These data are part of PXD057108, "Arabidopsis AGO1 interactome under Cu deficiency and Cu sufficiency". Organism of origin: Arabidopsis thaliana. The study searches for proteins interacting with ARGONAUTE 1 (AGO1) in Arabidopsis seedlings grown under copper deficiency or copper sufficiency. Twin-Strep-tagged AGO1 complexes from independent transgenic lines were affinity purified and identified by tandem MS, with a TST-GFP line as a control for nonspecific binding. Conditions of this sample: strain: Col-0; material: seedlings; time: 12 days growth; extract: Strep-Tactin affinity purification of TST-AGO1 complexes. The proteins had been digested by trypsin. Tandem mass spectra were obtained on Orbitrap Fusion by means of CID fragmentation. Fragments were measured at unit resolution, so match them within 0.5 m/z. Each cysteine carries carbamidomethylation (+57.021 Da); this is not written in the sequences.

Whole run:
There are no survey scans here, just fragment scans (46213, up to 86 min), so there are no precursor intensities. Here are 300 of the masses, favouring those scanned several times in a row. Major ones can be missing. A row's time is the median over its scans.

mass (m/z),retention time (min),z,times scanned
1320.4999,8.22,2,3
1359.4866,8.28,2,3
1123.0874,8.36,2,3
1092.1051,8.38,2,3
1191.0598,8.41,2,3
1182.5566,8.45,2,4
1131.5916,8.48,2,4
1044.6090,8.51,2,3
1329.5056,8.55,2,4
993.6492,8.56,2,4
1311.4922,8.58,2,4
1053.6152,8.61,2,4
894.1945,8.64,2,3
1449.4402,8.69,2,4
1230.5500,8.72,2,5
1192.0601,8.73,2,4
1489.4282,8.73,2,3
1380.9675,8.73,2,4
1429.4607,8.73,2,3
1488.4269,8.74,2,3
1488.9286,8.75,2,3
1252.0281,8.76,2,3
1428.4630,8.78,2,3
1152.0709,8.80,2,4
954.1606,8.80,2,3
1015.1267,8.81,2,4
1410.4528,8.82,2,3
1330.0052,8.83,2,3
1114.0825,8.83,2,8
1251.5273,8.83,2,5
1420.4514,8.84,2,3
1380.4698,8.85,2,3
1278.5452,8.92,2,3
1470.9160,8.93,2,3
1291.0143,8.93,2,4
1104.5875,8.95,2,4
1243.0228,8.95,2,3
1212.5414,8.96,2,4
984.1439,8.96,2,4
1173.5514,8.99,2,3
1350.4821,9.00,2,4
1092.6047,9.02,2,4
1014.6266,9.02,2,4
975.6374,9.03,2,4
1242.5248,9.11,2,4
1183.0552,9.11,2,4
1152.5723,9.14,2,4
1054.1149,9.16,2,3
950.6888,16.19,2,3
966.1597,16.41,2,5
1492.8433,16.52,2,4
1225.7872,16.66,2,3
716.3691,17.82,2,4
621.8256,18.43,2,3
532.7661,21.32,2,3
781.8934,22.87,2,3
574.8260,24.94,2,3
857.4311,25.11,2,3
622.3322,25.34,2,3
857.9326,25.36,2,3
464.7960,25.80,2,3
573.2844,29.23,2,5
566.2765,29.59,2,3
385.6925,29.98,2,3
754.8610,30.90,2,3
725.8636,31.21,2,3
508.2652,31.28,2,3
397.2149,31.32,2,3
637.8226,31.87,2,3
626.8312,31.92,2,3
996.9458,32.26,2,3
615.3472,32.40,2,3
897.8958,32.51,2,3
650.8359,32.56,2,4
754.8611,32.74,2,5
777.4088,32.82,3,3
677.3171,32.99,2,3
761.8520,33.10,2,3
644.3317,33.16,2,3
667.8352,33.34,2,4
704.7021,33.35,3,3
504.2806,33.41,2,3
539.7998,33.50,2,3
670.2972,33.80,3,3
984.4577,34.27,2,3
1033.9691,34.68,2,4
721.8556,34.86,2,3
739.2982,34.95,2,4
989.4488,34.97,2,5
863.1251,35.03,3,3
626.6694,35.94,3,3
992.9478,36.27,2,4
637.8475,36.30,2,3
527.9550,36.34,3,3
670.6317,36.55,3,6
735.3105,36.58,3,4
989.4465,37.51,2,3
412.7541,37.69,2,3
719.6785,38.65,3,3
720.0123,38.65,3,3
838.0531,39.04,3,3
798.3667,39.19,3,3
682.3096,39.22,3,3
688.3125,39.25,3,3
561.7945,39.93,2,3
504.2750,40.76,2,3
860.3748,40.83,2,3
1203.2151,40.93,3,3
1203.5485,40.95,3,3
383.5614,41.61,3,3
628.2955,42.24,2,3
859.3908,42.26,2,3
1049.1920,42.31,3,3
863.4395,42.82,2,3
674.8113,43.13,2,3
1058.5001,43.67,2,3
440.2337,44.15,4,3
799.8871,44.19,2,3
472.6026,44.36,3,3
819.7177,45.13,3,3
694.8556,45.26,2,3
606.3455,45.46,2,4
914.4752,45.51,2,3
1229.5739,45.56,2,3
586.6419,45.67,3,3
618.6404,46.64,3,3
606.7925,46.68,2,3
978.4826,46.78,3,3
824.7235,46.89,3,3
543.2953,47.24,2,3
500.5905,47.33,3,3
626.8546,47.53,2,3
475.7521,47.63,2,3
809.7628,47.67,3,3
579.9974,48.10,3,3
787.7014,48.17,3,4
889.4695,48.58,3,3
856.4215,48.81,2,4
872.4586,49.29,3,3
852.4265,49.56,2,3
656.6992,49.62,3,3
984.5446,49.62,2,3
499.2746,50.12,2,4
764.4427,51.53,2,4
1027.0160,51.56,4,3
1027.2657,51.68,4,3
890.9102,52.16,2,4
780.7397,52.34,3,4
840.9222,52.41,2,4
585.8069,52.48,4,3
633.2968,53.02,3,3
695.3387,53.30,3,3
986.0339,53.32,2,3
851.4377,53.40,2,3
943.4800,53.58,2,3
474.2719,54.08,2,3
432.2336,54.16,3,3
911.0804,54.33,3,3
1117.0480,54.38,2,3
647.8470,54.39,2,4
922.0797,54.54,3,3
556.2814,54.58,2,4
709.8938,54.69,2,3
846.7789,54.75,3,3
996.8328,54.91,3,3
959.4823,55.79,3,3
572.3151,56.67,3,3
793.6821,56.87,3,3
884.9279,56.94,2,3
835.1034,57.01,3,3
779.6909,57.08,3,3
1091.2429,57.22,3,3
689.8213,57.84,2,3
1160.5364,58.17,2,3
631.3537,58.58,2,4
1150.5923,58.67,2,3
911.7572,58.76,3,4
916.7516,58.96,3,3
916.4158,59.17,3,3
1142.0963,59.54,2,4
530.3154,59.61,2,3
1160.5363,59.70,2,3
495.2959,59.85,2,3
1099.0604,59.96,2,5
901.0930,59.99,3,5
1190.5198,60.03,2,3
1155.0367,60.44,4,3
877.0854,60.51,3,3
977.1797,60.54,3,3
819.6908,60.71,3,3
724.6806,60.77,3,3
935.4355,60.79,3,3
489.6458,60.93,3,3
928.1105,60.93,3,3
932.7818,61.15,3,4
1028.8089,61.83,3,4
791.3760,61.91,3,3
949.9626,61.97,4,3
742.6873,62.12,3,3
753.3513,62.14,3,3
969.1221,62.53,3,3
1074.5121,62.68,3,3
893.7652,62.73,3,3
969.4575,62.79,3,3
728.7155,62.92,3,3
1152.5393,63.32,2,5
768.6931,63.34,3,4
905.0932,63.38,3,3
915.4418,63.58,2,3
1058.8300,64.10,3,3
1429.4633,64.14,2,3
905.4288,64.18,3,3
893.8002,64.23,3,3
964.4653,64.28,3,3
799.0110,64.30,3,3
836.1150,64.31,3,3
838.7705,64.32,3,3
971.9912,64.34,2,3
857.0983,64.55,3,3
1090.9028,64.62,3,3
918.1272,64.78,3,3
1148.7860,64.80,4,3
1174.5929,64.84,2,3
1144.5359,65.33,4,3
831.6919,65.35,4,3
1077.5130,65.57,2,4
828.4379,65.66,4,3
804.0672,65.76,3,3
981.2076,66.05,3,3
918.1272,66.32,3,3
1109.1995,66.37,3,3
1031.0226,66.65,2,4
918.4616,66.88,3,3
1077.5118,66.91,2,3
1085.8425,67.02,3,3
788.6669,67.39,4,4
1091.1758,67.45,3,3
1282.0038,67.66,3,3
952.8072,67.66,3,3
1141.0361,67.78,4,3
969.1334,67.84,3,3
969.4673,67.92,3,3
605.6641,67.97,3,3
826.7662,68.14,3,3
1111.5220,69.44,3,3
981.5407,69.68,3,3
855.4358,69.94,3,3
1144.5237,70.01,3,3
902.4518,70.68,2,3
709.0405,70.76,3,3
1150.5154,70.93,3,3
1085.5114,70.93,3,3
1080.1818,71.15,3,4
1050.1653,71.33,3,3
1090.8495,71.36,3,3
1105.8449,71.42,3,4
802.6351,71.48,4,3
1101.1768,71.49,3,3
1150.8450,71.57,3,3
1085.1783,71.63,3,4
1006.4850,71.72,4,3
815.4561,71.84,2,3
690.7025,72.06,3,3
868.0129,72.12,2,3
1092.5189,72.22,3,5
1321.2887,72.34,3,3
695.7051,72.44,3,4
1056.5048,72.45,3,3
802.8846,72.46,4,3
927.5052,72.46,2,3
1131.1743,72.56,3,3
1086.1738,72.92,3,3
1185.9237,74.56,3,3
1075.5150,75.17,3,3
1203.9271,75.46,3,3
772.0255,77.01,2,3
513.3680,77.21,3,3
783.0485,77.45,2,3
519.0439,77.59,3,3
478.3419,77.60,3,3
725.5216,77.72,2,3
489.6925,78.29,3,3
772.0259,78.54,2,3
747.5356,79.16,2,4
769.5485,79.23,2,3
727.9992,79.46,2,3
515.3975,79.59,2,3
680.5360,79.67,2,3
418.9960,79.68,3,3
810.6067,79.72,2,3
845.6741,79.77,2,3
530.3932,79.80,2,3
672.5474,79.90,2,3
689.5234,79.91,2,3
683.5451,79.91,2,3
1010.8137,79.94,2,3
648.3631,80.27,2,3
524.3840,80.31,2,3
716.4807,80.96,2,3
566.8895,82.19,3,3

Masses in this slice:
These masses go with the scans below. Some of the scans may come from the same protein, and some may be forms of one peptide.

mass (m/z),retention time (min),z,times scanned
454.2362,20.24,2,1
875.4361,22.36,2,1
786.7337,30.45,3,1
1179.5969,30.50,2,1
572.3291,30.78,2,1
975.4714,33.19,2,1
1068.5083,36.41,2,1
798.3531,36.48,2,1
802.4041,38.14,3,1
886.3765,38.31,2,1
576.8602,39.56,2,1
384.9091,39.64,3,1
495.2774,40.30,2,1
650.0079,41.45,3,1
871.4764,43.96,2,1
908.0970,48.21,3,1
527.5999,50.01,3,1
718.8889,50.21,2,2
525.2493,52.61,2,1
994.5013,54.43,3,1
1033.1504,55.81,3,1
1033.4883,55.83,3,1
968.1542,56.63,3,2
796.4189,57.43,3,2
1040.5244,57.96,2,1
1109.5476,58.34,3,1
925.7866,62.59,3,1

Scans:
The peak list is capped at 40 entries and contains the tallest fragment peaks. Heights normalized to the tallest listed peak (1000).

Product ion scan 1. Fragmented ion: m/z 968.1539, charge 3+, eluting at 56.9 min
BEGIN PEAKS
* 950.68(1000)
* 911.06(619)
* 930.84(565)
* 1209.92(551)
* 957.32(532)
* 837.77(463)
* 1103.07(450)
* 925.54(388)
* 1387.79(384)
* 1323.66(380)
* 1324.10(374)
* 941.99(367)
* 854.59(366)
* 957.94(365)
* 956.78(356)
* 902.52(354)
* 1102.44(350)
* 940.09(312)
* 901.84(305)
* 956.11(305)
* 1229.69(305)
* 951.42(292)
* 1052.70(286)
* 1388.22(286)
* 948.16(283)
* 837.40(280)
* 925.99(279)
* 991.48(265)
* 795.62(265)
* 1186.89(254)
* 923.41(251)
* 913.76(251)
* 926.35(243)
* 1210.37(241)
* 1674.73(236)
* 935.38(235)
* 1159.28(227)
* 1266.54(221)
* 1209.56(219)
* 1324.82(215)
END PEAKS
Interpreted peaks:
837.77,y14++
1102.44,y20++
1159.28,y21++
1209.92,y22++
1266.54,y23++
1323.66,y24++
1387.79,y25++
925.54,y25+++
1229.69,b12
957.32,b18++
935.38,y16-H2O++
948.16,b18-H2O++
Leading candidate: KQDITITGASTLPKDEVDQMVQEAER [fairly confident]
Source protein: Heat shock 70 kDa protein 6, chloroplastic (HSP70-6, Q9STW6)

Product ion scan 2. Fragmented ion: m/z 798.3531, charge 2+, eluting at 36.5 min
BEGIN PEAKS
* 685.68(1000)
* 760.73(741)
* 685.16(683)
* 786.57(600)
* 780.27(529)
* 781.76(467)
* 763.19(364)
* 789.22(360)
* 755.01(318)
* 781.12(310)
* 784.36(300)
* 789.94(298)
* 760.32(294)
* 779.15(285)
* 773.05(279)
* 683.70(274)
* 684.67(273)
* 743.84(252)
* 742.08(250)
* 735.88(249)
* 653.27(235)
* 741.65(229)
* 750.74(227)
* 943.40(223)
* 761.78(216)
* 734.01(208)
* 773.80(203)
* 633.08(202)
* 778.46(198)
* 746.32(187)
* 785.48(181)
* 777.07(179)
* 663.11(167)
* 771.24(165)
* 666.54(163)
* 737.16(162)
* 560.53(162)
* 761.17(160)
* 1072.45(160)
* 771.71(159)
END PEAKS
Interpreted peaks:
943.40,y8
685.68,y11++
742.08,y12++
653.27,b5
1072.45,y9 or b9
789.22,precursor-H2O++
Leading candidate: LLHCESSNMDFSR [fairly confident]
Source protein: Protein transport protein SEC16A homolog (MAG5, Q9FGK9)

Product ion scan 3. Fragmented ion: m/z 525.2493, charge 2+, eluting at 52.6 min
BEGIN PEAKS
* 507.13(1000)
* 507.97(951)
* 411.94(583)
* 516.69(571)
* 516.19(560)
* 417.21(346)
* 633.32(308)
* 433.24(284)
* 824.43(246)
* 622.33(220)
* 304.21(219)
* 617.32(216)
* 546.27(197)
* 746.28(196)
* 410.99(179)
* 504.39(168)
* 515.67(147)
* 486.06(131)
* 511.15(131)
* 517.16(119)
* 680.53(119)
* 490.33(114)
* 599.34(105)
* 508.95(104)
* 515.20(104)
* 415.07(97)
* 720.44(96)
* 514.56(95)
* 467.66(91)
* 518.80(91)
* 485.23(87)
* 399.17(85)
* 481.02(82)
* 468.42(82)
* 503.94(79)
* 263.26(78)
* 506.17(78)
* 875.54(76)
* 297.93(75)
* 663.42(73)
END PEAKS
Interpreted peaks:
304.21,y2
433.24,y3
546.27,y4
633.32,y5
720.44,y6
417.21,b4
617.32,b6
746.28,b7
875.54,b8
399.17,b4-H2O
599.34,b6-H2O
516.69,precursor-H2O++
Leading candidate: (-17.03)-QFASSLEER [confident]
Source protein: Protein transport protein SEC16A homolog (MAG5, Q9FGK9)

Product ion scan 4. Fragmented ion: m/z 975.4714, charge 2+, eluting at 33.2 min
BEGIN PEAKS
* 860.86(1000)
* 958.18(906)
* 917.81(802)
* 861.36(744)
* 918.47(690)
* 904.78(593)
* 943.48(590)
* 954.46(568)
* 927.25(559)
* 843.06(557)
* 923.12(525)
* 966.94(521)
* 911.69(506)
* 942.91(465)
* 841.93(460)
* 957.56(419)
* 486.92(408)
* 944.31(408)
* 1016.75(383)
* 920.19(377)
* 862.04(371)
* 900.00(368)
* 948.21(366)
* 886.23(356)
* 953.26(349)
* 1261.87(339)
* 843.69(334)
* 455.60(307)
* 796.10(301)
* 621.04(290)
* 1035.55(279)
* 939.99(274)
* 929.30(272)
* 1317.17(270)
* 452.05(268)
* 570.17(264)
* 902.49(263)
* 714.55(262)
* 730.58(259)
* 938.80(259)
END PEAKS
Interpreted peaks:
861.36,y8
918.47,y9
860.86,y17++
714.55,y14-H2O++
Leading candidate: MPSTSKQEAAGNDLTEAAK via the M+1 peak [tentative]

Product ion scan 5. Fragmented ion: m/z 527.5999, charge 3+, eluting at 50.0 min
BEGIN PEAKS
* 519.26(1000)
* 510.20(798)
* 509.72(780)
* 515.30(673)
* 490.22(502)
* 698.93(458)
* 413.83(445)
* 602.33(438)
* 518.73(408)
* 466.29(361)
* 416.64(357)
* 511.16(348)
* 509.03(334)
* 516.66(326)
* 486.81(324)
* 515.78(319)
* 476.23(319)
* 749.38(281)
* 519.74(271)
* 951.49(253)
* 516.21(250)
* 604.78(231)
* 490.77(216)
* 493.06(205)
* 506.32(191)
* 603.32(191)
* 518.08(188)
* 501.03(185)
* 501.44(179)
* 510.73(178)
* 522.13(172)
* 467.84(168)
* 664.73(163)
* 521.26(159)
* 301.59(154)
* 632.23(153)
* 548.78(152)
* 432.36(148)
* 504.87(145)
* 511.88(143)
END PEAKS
Interpreted peaks:
515.30,y5
602.33,y6
301.59,y6++
749.38,y7
416.64,b7++
490.22,b8++
603.32,y6 isotope
Leading candidate: SFQNNQLFSPSVGR [tentative]
Source protein: Protein transport protein SEC16A homolog (MAG5, Q9FGK9), if the peptide is right

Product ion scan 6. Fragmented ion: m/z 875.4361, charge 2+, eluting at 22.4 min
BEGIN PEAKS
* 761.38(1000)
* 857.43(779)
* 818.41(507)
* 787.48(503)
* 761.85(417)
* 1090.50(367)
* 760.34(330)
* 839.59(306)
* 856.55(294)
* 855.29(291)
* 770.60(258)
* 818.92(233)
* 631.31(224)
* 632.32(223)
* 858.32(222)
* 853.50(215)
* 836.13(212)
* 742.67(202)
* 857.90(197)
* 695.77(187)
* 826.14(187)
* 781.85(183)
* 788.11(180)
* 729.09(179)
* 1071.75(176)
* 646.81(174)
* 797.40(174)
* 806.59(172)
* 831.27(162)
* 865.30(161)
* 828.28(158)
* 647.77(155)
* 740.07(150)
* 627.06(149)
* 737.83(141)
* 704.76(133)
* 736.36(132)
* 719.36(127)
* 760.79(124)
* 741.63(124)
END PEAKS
Interpreted peaks:
787.48,y7
1090.50,y10
740.07,y14++
Leading candidate: AVTSATESSEPTATNKR [fairly confident]
Source protein: DM2 domain-containing protein (At2g14880, A0A5S9WY68)

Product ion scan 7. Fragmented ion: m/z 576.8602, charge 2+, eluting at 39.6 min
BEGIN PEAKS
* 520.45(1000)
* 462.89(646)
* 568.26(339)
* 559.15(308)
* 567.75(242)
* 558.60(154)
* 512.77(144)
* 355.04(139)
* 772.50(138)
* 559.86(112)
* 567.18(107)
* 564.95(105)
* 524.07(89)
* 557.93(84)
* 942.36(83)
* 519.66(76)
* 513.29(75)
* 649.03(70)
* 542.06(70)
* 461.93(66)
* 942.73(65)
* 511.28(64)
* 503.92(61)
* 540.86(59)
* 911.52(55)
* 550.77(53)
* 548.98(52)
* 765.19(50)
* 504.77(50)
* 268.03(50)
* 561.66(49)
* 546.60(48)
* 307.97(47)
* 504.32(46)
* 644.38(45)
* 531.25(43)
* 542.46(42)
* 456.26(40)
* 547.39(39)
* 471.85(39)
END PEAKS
Interpreted peaks:
644.38,y5
772.50,y6
942.36,y8
471.85,y8++
520.45,y9++
462.89,y8-H2O++
568.26,precursor-H2O++
Leading candidate: IPAVQELVRK [confident]
Source protein: Heat shock 70 kDa protein 6, chloroplastic (HSP70-6, Q9STW6)

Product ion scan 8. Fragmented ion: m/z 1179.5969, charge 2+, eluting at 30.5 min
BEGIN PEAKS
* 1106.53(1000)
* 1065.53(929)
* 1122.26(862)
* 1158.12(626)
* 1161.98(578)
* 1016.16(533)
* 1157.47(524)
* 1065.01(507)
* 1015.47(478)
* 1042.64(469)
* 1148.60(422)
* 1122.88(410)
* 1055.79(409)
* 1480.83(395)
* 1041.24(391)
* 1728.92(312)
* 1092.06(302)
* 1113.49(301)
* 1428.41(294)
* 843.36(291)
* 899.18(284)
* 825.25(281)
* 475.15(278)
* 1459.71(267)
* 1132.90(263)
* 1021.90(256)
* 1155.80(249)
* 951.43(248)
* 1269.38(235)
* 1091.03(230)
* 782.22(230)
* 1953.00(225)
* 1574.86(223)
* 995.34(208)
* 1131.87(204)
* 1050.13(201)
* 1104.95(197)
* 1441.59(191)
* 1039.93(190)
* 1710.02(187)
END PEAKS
Interpreted peaks:
475.15,y4
843.36,y8
1042.64,y10
1157.47,y11
1459.71,y14
1574.86,y15
899.18,b8
1106.53,b21++
825.25,y8-H2O
1441.59,y14-H2O
Leading candidate: TPIQDQTDSSKDKAPDGVTQVK [fairly confident]
Source protein: Protein transport protein SEC16A homolog (MAG5, Q9FGK9)

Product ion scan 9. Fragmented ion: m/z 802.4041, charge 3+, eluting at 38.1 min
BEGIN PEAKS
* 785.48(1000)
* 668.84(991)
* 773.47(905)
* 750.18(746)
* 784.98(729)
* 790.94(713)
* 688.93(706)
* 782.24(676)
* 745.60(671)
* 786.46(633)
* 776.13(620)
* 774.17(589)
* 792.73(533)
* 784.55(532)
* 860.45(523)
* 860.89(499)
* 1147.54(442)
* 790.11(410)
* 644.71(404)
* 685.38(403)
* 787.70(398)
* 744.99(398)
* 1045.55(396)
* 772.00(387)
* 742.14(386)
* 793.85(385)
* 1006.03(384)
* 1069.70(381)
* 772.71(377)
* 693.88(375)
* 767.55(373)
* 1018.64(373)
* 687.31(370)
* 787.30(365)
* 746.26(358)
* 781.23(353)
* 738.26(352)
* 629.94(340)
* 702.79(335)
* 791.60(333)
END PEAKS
Interpreted peaks:
685.38,y7
738.26,y14++
773.47,y15++
860.45,b8
1018.64,b10
860.89,b16++
Leading candidate: LRSPFGSDASQKETDTPEAAVAK [fairly confident]
Source protein: Protein transport protein SEC16A homolog (MAG5, Q9FGK9)

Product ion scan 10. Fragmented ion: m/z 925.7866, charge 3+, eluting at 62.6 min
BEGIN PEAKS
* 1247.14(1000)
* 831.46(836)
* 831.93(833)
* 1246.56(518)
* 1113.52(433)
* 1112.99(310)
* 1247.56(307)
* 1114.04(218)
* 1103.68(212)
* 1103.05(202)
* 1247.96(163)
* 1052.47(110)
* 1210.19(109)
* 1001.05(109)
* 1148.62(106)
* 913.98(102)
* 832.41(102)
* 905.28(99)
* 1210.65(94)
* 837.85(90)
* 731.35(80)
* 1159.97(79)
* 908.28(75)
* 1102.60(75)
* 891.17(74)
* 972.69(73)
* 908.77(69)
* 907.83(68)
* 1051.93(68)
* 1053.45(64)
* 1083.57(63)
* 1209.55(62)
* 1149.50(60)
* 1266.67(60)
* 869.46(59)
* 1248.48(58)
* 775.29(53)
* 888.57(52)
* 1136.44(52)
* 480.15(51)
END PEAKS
Relative to scan 1, the neutral mass is about 127.10 Da lighter. Recurring here: that scan's y14++, y22++ and y23++.
Interpreted peaks:
731.35,y6
837.85,y14++
1052.47,y19++
1103.05,y20++
1210.19,y22++
1266.67,y23++
1136.44,b21++
869.46,b9-H2O
1083.57,b11-H2O
Leading candidate: QDITITGASTLPKDEVDQ(+0.98)MVQEAER [tentative]; alternatively QDITITGASTLPKDEVDQMVQ(+0.98)EAER [doubtful]
Source protein: Heat shock 70 kDa protein 6, chloroplastic (HSP70-6, Q9STW6), if the peptide is right

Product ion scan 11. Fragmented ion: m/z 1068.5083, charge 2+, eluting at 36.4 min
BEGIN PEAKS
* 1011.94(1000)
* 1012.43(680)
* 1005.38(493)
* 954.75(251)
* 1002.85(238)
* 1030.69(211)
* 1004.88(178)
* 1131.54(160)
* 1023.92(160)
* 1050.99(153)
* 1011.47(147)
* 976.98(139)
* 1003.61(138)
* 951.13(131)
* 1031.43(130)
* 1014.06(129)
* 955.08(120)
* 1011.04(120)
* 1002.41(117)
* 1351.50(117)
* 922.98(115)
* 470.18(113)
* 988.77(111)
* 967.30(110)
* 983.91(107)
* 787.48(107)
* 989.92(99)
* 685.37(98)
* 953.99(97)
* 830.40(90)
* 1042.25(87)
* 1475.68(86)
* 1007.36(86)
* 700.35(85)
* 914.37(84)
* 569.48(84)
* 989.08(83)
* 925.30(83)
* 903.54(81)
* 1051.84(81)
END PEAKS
Interpreted peaks:
685.37,y7
1002.41,y10
1131.54,y11
1005.38,b10
Leading candidate: SPFGSDASQKETDTPEAAVAK [tentative]
Source protein: Protein transport protein SEC16A homolog (MAG5, Q9FGK9), if the peptide is right

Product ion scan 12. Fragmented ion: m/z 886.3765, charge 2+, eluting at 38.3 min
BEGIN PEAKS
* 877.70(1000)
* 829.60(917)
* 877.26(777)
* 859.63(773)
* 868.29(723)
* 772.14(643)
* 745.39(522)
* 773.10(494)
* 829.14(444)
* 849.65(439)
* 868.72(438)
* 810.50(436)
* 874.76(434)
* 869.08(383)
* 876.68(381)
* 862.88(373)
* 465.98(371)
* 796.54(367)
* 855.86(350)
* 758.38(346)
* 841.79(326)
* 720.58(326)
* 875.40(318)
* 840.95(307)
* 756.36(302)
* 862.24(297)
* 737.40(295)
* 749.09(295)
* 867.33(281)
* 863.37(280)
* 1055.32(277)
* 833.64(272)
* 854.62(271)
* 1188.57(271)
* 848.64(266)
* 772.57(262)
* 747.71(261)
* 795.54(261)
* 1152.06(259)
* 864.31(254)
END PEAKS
Interpreted peaks:
862.24,y7
1188.57,b10
1055.32,b9-H2O
877.70,precursor-H2O++
Leading candidate: EALEGHCIYDGGYCK [tentative]
Source protein: Polypyrimidine tract-binding protein homolog 1 (PTB, Q9MAC5), if the peptide is right

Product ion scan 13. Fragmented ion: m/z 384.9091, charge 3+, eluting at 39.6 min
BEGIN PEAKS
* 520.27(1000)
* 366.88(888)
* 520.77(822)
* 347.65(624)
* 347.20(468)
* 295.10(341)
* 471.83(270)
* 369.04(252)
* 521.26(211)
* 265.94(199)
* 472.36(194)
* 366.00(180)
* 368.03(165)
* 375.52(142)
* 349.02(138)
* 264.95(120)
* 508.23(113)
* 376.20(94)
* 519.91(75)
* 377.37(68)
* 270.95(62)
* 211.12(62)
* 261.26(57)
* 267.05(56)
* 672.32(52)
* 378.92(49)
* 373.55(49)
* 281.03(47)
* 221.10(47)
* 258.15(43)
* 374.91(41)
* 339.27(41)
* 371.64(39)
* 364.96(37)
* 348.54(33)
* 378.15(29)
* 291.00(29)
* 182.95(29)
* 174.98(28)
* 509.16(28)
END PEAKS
Interpreted peaks:
471.83,y8++
520.27,y9++
347.65,y9+++
211.12,b2
376.20,b7++
Leading candidate: IPAVQELVRK [fairly confident]
Source protein: Heat shock 70 kDa protein 6, chloroplastic (HSP70-6, Q9STW6)

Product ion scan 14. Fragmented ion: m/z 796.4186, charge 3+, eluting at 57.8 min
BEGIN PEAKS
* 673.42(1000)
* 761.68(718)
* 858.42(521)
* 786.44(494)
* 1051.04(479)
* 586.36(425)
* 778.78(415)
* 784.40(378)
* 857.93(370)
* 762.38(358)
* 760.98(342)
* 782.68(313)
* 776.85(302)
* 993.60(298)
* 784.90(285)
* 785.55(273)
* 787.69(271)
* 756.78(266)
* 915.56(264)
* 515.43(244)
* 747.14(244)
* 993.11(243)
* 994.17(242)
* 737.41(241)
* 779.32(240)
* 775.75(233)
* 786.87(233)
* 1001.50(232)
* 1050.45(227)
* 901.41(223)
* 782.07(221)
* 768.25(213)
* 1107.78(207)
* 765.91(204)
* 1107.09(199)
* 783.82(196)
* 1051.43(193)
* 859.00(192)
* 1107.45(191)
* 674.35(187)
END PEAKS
Interpreted peaks:
515.43,y4
586.36,y5
673.42,y6
786.44,y7
915.56,y8
993.11,y18++
858.42,b15++
901.41,b16++
1050.45,b19++
1107.09,b20++
674.35,y6 isotope
Leading candidate: LECPAINKQFAAEEISAQVLR [fairly confident]
Source protein: Heat shock 70 kDa protein 6, chloroplastic (HSP70-6, Q9STW6)

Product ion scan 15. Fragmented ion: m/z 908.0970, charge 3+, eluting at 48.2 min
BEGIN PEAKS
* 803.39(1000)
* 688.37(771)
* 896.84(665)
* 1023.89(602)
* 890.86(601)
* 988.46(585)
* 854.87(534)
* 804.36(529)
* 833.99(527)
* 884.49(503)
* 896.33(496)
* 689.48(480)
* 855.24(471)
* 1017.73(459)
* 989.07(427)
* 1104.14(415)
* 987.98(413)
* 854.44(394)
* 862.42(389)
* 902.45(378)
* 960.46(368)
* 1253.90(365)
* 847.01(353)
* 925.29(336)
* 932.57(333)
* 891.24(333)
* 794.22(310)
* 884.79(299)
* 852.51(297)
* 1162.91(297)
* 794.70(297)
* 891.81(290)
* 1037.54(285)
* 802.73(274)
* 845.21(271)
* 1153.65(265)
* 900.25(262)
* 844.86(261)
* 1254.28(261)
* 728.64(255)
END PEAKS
Interpreted peaks:
688.37,y8
803.39,y9
902.45,y10
988.46,y20++
1023.89,y21++
1253.90,y25++
854.87,b16++
960.46,b18++
728.64,y15-H2O++
1037.54,b20-H2O++
804.36,y9 isotope
Leading candidate: SEVDDMALTETGKESNIVDGSGSPGVK [fairly confident]
Source protein: Protein transport protein SEC16A homolog (MAG5, Q9FGK9)

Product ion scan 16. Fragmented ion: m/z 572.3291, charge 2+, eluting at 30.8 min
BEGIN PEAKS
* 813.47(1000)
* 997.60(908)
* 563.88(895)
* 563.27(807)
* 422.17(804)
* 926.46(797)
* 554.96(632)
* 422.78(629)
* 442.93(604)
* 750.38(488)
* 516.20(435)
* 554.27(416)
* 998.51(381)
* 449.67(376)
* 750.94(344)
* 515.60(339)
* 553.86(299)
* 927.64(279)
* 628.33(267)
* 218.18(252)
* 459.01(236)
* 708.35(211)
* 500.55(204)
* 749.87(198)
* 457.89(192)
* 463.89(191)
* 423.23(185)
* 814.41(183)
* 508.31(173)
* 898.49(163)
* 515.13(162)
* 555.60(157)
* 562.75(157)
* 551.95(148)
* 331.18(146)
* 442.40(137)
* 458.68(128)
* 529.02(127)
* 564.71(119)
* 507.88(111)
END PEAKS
Interpreted peaks:
218.18,y2
331.18,y3
516.20,y5
442.93,y8++
500.55,y9++
628.33,b6
813.47,b8
926.46,b9
463.89,b9++
997.60,b10
898.49,a9
529.02,y10++ or b5
563.27,precursor-H2O++
814.41,b8 isotope
927.64,b9 isotope
998.51,b10 isotope
Leading candidate: SGDRLVGQIAK [confident]
Source protein: Heat shock 70 kDa protein 6, chloroplastic (HSP70-6, Q9STW6)

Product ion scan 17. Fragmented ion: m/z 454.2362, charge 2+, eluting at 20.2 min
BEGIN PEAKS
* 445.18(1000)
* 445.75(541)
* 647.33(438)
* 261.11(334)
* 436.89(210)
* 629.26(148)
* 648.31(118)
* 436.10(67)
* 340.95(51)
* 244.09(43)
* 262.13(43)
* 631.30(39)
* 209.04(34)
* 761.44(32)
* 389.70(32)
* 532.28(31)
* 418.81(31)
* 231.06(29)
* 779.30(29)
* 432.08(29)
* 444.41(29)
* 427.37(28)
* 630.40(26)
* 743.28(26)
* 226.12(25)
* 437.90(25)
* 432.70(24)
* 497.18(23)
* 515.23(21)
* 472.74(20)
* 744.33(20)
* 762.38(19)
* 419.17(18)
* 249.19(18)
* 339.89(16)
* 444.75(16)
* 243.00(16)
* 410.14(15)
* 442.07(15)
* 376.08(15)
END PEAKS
Interpreted peaks:
261.11,y2
631.30,y5
389.70,y6++
647.33,b5
244.09,y2-NH3
629.26,b5-H2O
743.28,b6-H2O
445.18,precursor-H2O++
648.31,b5 isotope
Leading candidate: EFVRDNK [confident]
Source protein: Heat shock 70 kDa protein 6, chloroplastic (HSP70-6, Q9STW6) (or a close relative)

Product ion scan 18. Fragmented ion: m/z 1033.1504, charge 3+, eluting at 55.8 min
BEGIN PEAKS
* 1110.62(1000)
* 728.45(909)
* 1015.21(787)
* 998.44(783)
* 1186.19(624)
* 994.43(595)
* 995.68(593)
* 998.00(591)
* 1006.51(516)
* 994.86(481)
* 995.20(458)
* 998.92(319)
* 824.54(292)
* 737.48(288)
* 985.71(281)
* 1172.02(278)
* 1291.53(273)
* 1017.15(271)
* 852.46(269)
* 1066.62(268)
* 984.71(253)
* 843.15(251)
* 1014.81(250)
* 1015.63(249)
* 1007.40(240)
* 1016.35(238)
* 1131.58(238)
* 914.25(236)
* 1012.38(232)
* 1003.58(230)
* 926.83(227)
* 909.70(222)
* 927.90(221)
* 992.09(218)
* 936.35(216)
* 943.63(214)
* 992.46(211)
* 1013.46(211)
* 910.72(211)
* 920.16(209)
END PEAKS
Interpreted peaks:
728.45,y8
1131.58,y12
994.43,y20++
737.48,b6
1110.62,b9
926.83,b16++
1003.58,b18-H2O++
Leading candidate: SRDYTNPYLPVNQTAMDGSMQPALGADGK [tentative]
Source protein: Polypyrimidine tract-binding protein homolog 1 (PTB, Q9MAC5), if the peptide is right

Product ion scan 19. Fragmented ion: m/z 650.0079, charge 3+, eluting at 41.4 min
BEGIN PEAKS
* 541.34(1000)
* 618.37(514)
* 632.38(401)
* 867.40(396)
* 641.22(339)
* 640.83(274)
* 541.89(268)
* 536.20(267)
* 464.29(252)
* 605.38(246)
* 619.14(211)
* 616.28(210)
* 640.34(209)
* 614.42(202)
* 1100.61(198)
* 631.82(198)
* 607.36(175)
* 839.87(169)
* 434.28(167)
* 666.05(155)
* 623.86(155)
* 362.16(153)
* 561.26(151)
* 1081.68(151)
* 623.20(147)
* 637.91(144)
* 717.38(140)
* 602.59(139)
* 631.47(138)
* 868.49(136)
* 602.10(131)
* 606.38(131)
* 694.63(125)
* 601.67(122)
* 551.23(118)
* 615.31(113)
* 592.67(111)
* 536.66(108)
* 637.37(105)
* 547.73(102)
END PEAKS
Interpreted peaks:
561.26,y6
618.37,y7
717.38,y8
464.29,y10++
1081.68,y12
541.34,y12++
641.22,y14++
867.40,b7
434.28,b7++
616.28,b11++
666.05,b12++
694.63,b13++
632.38,y14-H2O++
607.36,b11-H2O++
868.49,b7 isotope
Leading candidate: CLHQQSLPGPLVGGNVGSK [fairly confident]
Source protein: Protein transport protein SEC16A homolog (MAG5, Q9FGK9)

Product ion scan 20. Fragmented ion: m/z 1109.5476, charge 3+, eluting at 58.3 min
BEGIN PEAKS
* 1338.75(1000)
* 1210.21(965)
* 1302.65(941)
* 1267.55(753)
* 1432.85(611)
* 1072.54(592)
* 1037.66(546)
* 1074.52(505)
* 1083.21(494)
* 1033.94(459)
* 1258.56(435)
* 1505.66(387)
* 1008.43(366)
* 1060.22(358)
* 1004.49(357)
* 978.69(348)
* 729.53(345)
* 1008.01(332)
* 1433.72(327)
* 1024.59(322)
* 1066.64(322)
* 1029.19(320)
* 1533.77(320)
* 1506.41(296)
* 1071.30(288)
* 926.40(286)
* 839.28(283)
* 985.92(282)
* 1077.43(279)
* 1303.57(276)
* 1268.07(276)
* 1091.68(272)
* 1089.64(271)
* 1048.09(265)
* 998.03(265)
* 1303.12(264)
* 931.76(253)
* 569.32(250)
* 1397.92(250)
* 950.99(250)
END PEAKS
Interpreted peaks:
1066.64,y18++
1210.21,y21++
1267.55,y22++
1303.12,y23++
1338.75,y24++
1432.85,y26++
1037.66,y28+++
1533.77,b28++
1077.43,b11-NH3
Leading candidate: SEVFSTAADGQ(+0.98)TSVEINVLQGEREFVRDNK [tentative]; alternatively SEVFSTAADGQTSVEIN(+0.98)VLQGEREFVRDNK [doubtful]; alternatively SEVFSTAADGQTSVEINVLQ(+0.98)GEREFVRDNK [doubtful]; alternatively SEVFSTAADGQTSVEINVLQGEREFVR(+0.98)DNK [doubtful]
Source protein: Heat shock 70 kDa protein 6, chloroplastic (HSP70-6, Q9STW6) (or a close relative), if the peptide is right

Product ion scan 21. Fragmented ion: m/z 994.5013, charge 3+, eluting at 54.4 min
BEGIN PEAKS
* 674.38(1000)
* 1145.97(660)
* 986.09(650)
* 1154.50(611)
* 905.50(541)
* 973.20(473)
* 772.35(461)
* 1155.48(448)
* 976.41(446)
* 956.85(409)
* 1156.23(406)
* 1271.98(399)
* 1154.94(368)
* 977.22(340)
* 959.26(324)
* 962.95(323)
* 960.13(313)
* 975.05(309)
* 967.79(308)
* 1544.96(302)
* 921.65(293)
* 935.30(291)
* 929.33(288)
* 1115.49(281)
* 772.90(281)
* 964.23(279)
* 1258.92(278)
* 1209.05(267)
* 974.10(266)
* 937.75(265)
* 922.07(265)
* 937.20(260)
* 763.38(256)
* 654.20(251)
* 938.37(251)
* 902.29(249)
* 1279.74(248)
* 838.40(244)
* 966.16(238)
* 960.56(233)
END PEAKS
Interpreted peaks:
674.38,y6
772.35,y14++
976.41,b20++
1154.50,b23++
763.38,y14-H2O++
960.56,b10-H2O
654.20,b14-H2O++ or b14-NH3++
1258.92,b25++ or y11
Leading candidate: HDPSVQLGGSSATSLPTSQTNQIPLSMAR via the M+1 peak [tentative]
Source protein: Probable transcriptional regulator SLK2 (SLK2, Q94BP0), if the peptide is right

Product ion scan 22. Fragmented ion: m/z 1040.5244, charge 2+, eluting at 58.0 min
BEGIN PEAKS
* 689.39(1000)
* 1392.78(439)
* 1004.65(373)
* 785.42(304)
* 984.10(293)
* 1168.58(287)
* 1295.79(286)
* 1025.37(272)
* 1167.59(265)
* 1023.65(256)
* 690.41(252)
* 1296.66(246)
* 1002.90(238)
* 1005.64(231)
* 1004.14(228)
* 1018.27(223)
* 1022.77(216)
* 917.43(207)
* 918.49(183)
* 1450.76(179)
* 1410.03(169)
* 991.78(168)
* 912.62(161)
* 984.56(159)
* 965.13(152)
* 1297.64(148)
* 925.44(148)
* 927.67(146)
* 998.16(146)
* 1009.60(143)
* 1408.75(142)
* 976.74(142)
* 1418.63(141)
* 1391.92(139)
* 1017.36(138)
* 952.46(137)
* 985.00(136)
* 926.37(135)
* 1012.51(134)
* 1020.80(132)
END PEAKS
Interpreted peaks:
689.39,y7
917.43,y9
1004.65,y10
1167.59,y11
1295.79,y12
1408.75,y13
785.42,b8
690.41,y7 isotope
1005.64,y10 isotope
1296.66,y12 isotope
Leading candidate: NGSTQALIQYSDIPTAAMAK [fairly confident]
Source protein: Polypyrimidine tract-binding protein homolog 1 (PTB, Q9MAC5)

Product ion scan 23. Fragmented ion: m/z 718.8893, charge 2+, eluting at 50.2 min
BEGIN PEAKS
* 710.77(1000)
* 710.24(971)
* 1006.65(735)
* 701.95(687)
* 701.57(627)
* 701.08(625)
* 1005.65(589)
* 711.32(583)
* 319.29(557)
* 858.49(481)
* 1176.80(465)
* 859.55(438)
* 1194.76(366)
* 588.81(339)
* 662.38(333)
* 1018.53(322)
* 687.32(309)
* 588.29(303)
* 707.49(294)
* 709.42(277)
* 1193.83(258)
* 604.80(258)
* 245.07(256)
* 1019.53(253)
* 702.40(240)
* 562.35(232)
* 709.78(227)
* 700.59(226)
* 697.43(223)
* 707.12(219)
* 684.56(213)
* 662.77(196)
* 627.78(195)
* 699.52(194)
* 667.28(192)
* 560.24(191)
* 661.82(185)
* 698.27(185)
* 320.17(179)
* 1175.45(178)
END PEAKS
Interpreted peaks:
858.49,y7
1005.65,y8
560.24,y9++
588.81,y10++
661.82,y11++
319.29,b3
1193.83,b10
245.07,b2-NH3
562.35,b5-NH3
709.42,b6-NH3
1175.45,y10 or b10-H2O
710.24,precursor-H2O++
710.77,precursor-NH3++
Leading candidate: NFGLFFPNKQPK [confident]
Source protein: Probable glucan endo-1,3-beta-glucosidase At4g16260 (At4g16260, Q8VZJ2)

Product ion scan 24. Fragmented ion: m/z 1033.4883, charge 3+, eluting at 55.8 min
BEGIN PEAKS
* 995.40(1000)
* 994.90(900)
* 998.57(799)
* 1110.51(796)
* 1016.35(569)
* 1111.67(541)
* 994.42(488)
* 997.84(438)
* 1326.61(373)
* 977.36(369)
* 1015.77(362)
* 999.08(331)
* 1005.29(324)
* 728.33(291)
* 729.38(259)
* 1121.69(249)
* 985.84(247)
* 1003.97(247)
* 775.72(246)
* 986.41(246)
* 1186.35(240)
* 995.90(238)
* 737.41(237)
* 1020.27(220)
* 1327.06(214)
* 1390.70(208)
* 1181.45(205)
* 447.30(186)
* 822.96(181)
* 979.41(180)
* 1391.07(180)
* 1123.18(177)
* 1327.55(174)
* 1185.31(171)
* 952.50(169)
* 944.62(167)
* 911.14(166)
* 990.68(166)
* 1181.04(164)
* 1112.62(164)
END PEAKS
Interpreted peaks:
447.30,y5
728.33,y8
775.72,y16++
994.90,y20++
1181.45,y23++
737.41,b6
1110.51,b9
1121.69,b20++
1326.61,b24++
979.41,b8-H2O
1111.67,b9 isotope
Leading candidate: SRDYTNPYLPVNQTAMDGSMQPALGADGK via the M+1 peak [fairly confident]
Source protein: Polypyrimidine tract-binding protein homolog 1 (PTB, Q9MAC5)

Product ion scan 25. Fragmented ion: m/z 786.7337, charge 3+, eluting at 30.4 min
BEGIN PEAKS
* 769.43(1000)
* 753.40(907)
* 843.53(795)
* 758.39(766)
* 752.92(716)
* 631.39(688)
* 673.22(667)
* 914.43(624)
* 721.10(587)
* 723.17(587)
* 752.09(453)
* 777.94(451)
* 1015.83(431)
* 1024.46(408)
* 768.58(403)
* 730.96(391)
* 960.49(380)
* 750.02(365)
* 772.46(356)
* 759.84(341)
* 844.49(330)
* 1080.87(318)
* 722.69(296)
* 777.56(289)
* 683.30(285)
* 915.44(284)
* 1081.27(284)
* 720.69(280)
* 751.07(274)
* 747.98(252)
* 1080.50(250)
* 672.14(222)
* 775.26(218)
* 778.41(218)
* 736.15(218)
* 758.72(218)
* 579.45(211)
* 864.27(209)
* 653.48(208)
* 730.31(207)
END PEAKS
Interpreted peaks:
631.39,y6
843.53,y8
914.43,y9
579.45,y11++
730.31,y14++
1024.46,y19++
1080.87,y20++
683.30,b6
723.17,b13++
758.39,b14++
864.27,b16++
844.49,y8 isotope
915.44,y9 isotope
Leading candidate: TPIQDQTDSSKDKAPDGVTQVK [fairly confident]
Source protein: Protein transport protein SEC16A homolog (MAG5, Q9FGK9)

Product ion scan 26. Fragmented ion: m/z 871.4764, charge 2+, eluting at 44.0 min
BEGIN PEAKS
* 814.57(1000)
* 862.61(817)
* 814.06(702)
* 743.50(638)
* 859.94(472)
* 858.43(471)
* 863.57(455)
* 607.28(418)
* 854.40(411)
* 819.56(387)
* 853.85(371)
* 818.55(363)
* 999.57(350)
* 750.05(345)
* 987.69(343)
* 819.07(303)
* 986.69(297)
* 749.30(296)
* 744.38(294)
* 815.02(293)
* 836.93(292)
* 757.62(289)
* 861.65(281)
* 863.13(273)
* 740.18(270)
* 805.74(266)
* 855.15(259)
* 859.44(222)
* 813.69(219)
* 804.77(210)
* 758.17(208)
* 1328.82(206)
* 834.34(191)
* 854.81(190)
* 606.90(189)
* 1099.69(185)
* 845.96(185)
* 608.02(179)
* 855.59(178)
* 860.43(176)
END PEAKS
Interpreted peaks:
743.50,y6
858.43,y7
986.69,y8
1099.69,y9
607.28,y10++
814.06,y14++
999.57,b9
862.61,precursor-H2O++
744.38,y6 isotope
859.44,y7 isotope
Leading candidate: DEGIDLLKDKQALQR [confident]
Source protein: Heat shock 70 kDa protein 6, chloroplastic (HSP70-6, Q9STW6) (or a close relative)

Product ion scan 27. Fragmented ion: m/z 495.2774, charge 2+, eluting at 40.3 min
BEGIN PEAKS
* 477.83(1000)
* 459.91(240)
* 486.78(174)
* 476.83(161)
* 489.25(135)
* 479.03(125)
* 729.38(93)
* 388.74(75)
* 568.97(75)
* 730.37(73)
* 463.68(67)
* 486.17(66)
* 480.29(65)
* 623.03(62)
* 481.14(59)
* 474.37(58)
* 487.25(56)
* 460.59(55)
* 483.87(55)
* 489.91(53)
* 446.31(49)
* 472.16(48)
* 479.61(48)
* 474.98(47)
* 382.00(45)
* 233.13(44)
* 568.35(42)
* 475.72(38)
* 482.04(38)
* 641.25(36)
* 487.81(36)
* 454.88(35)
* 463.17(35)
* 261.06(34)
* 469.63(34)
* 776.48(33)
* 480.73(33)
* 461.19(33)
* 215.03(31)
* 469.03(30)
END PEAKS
Interpreted peaks:
729.38,y7
261.06,b2
474.37,b5
233.13,a2
Leading candidate: M(+15.99)IGGVLVER [tentative]
Source protein: Prefoldin subunit 2 (PFD2, Q9LJ98), if the peptide is right

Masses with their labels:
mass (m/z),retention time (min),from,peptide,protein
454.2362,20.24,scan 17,EFVRDNK,HSP70-6 (or a close relative)
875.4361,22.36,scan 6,AVTSATESSEPTATNKR,DM2 domain-containing protein (A0A5S9WY68)
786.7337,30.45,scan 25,TPIQDQTDSSKDKAPDGVTQVK,MAG5
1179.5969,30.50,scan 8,TPIQDQTDSSKDKAPDGVTQVK,MAG5
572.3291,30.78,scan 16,SGDRLVGQIAK,HSP70-6
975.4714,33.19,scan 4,MPSTSKQEAAGNDLTEAAK via the M+1 peak (uncertain),-
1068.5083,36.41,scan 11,SPFGSDASQKETDTPEAAVAK (uncertain),"MAG5, if the peptide is right"
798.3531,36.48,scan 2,LLHCESSNMDFSR,MAG5
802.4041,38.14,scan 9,LRSPFGSDASQKETDTPEAAVAK,MAG5
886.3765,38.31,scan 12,EALEGHCIYDGGYCK (uncertain),"PTB, if the peptide is right"
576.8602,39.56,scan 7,IPAVQELVRK,HSP70-6
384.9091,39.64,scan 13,IPAVQELVRK,HSP70-6
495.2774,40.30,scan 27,M(+15.99)IGGVLVER (only a guess),"PFD2, if the peptide is right"
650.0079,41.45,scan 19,CLHQQSLPGPLVGGNVGSK,MAG5
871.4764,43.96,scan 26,DEGIDLLKDKQALQR,HSP70-6 (or a close relative)
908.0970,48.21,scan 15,SEVDDMALTETGKESNIVDGSGSPGVK,MAG5
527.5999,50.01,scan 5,SFQNNQLFSPSVGR (uncertain),"MAG5, if the peptide is right"
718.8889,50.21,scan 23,NFGLFFPNKQPK,At4g16260
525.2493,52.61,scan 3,(-17.03)-QFASSLEER,MAG5
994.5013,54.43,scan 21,HDPSVQLGGSSATSLPTSQTNQIPLSMAR via the M+1 peak (uncertain),"SLK2, if the peptide is right"
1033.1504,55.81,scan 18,SRDYTNPYLPVNQTAMDGSMQPALGADGK (uncertain),"PTB, if the peptide is right"
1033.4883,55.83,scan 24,SRDYTNPYLPVNQTAMDGSMQPALGADGK via the M+1 peak,PTB
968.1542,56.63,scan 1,KQDITITGASTLPKDEVDQMVQEAER,HSP70-6
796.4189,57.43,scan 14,LECPAINKQFAAEEISAQVLR,HSP70-6
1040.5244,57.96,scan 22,NGSTQALIQYSDIPTAAMAK,PTB
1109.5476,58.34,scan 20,SEVFSTAADGQ(+0.98)TSVEINVLQGEREFVRDNK (only a guess),"HSP70-6 (or a close relative), if the peptide is right"
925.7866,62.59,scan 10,QDITITGASTLPKDEVDQ(+0.98)MVQEAER (uncertain),"HSP70-6, if the peptide is right"

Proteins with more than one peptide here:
- Scans 1, 7, 13, 14, 16, 17 and 26: 6 peptides of Heat shock 70 kDa protein 6, chloroplastic (HSP70-6, Q9STW6). These scans cover residues 121-131, 177-197, 318-332, 417-426, 517-523 and 567-592 of its 718 residues. 2 of the peptides could also come from a close relative. Scans 10 and 20 may belong here too.
- Scans 2, 3, 8, 9, 15, 19 and 25: 6 peptides of Protein transport protein SEC16A homolog (MAG5, Q9FGK9). These scans cover residues 118-144, 586-604, 614-626, 647-669, 930-938 and 1037-1058 of its 1350 residues. Scans 5 and 11 may belong here too.
- Scans 22 and 24: 2 peptides of Polypyrimidine tract-binding protein homolog 1 (PTB, Q9MAC5). These scans cover residues 208-236 and 280-299 of its 399 residues. Scans 12 and 18 may belong here too.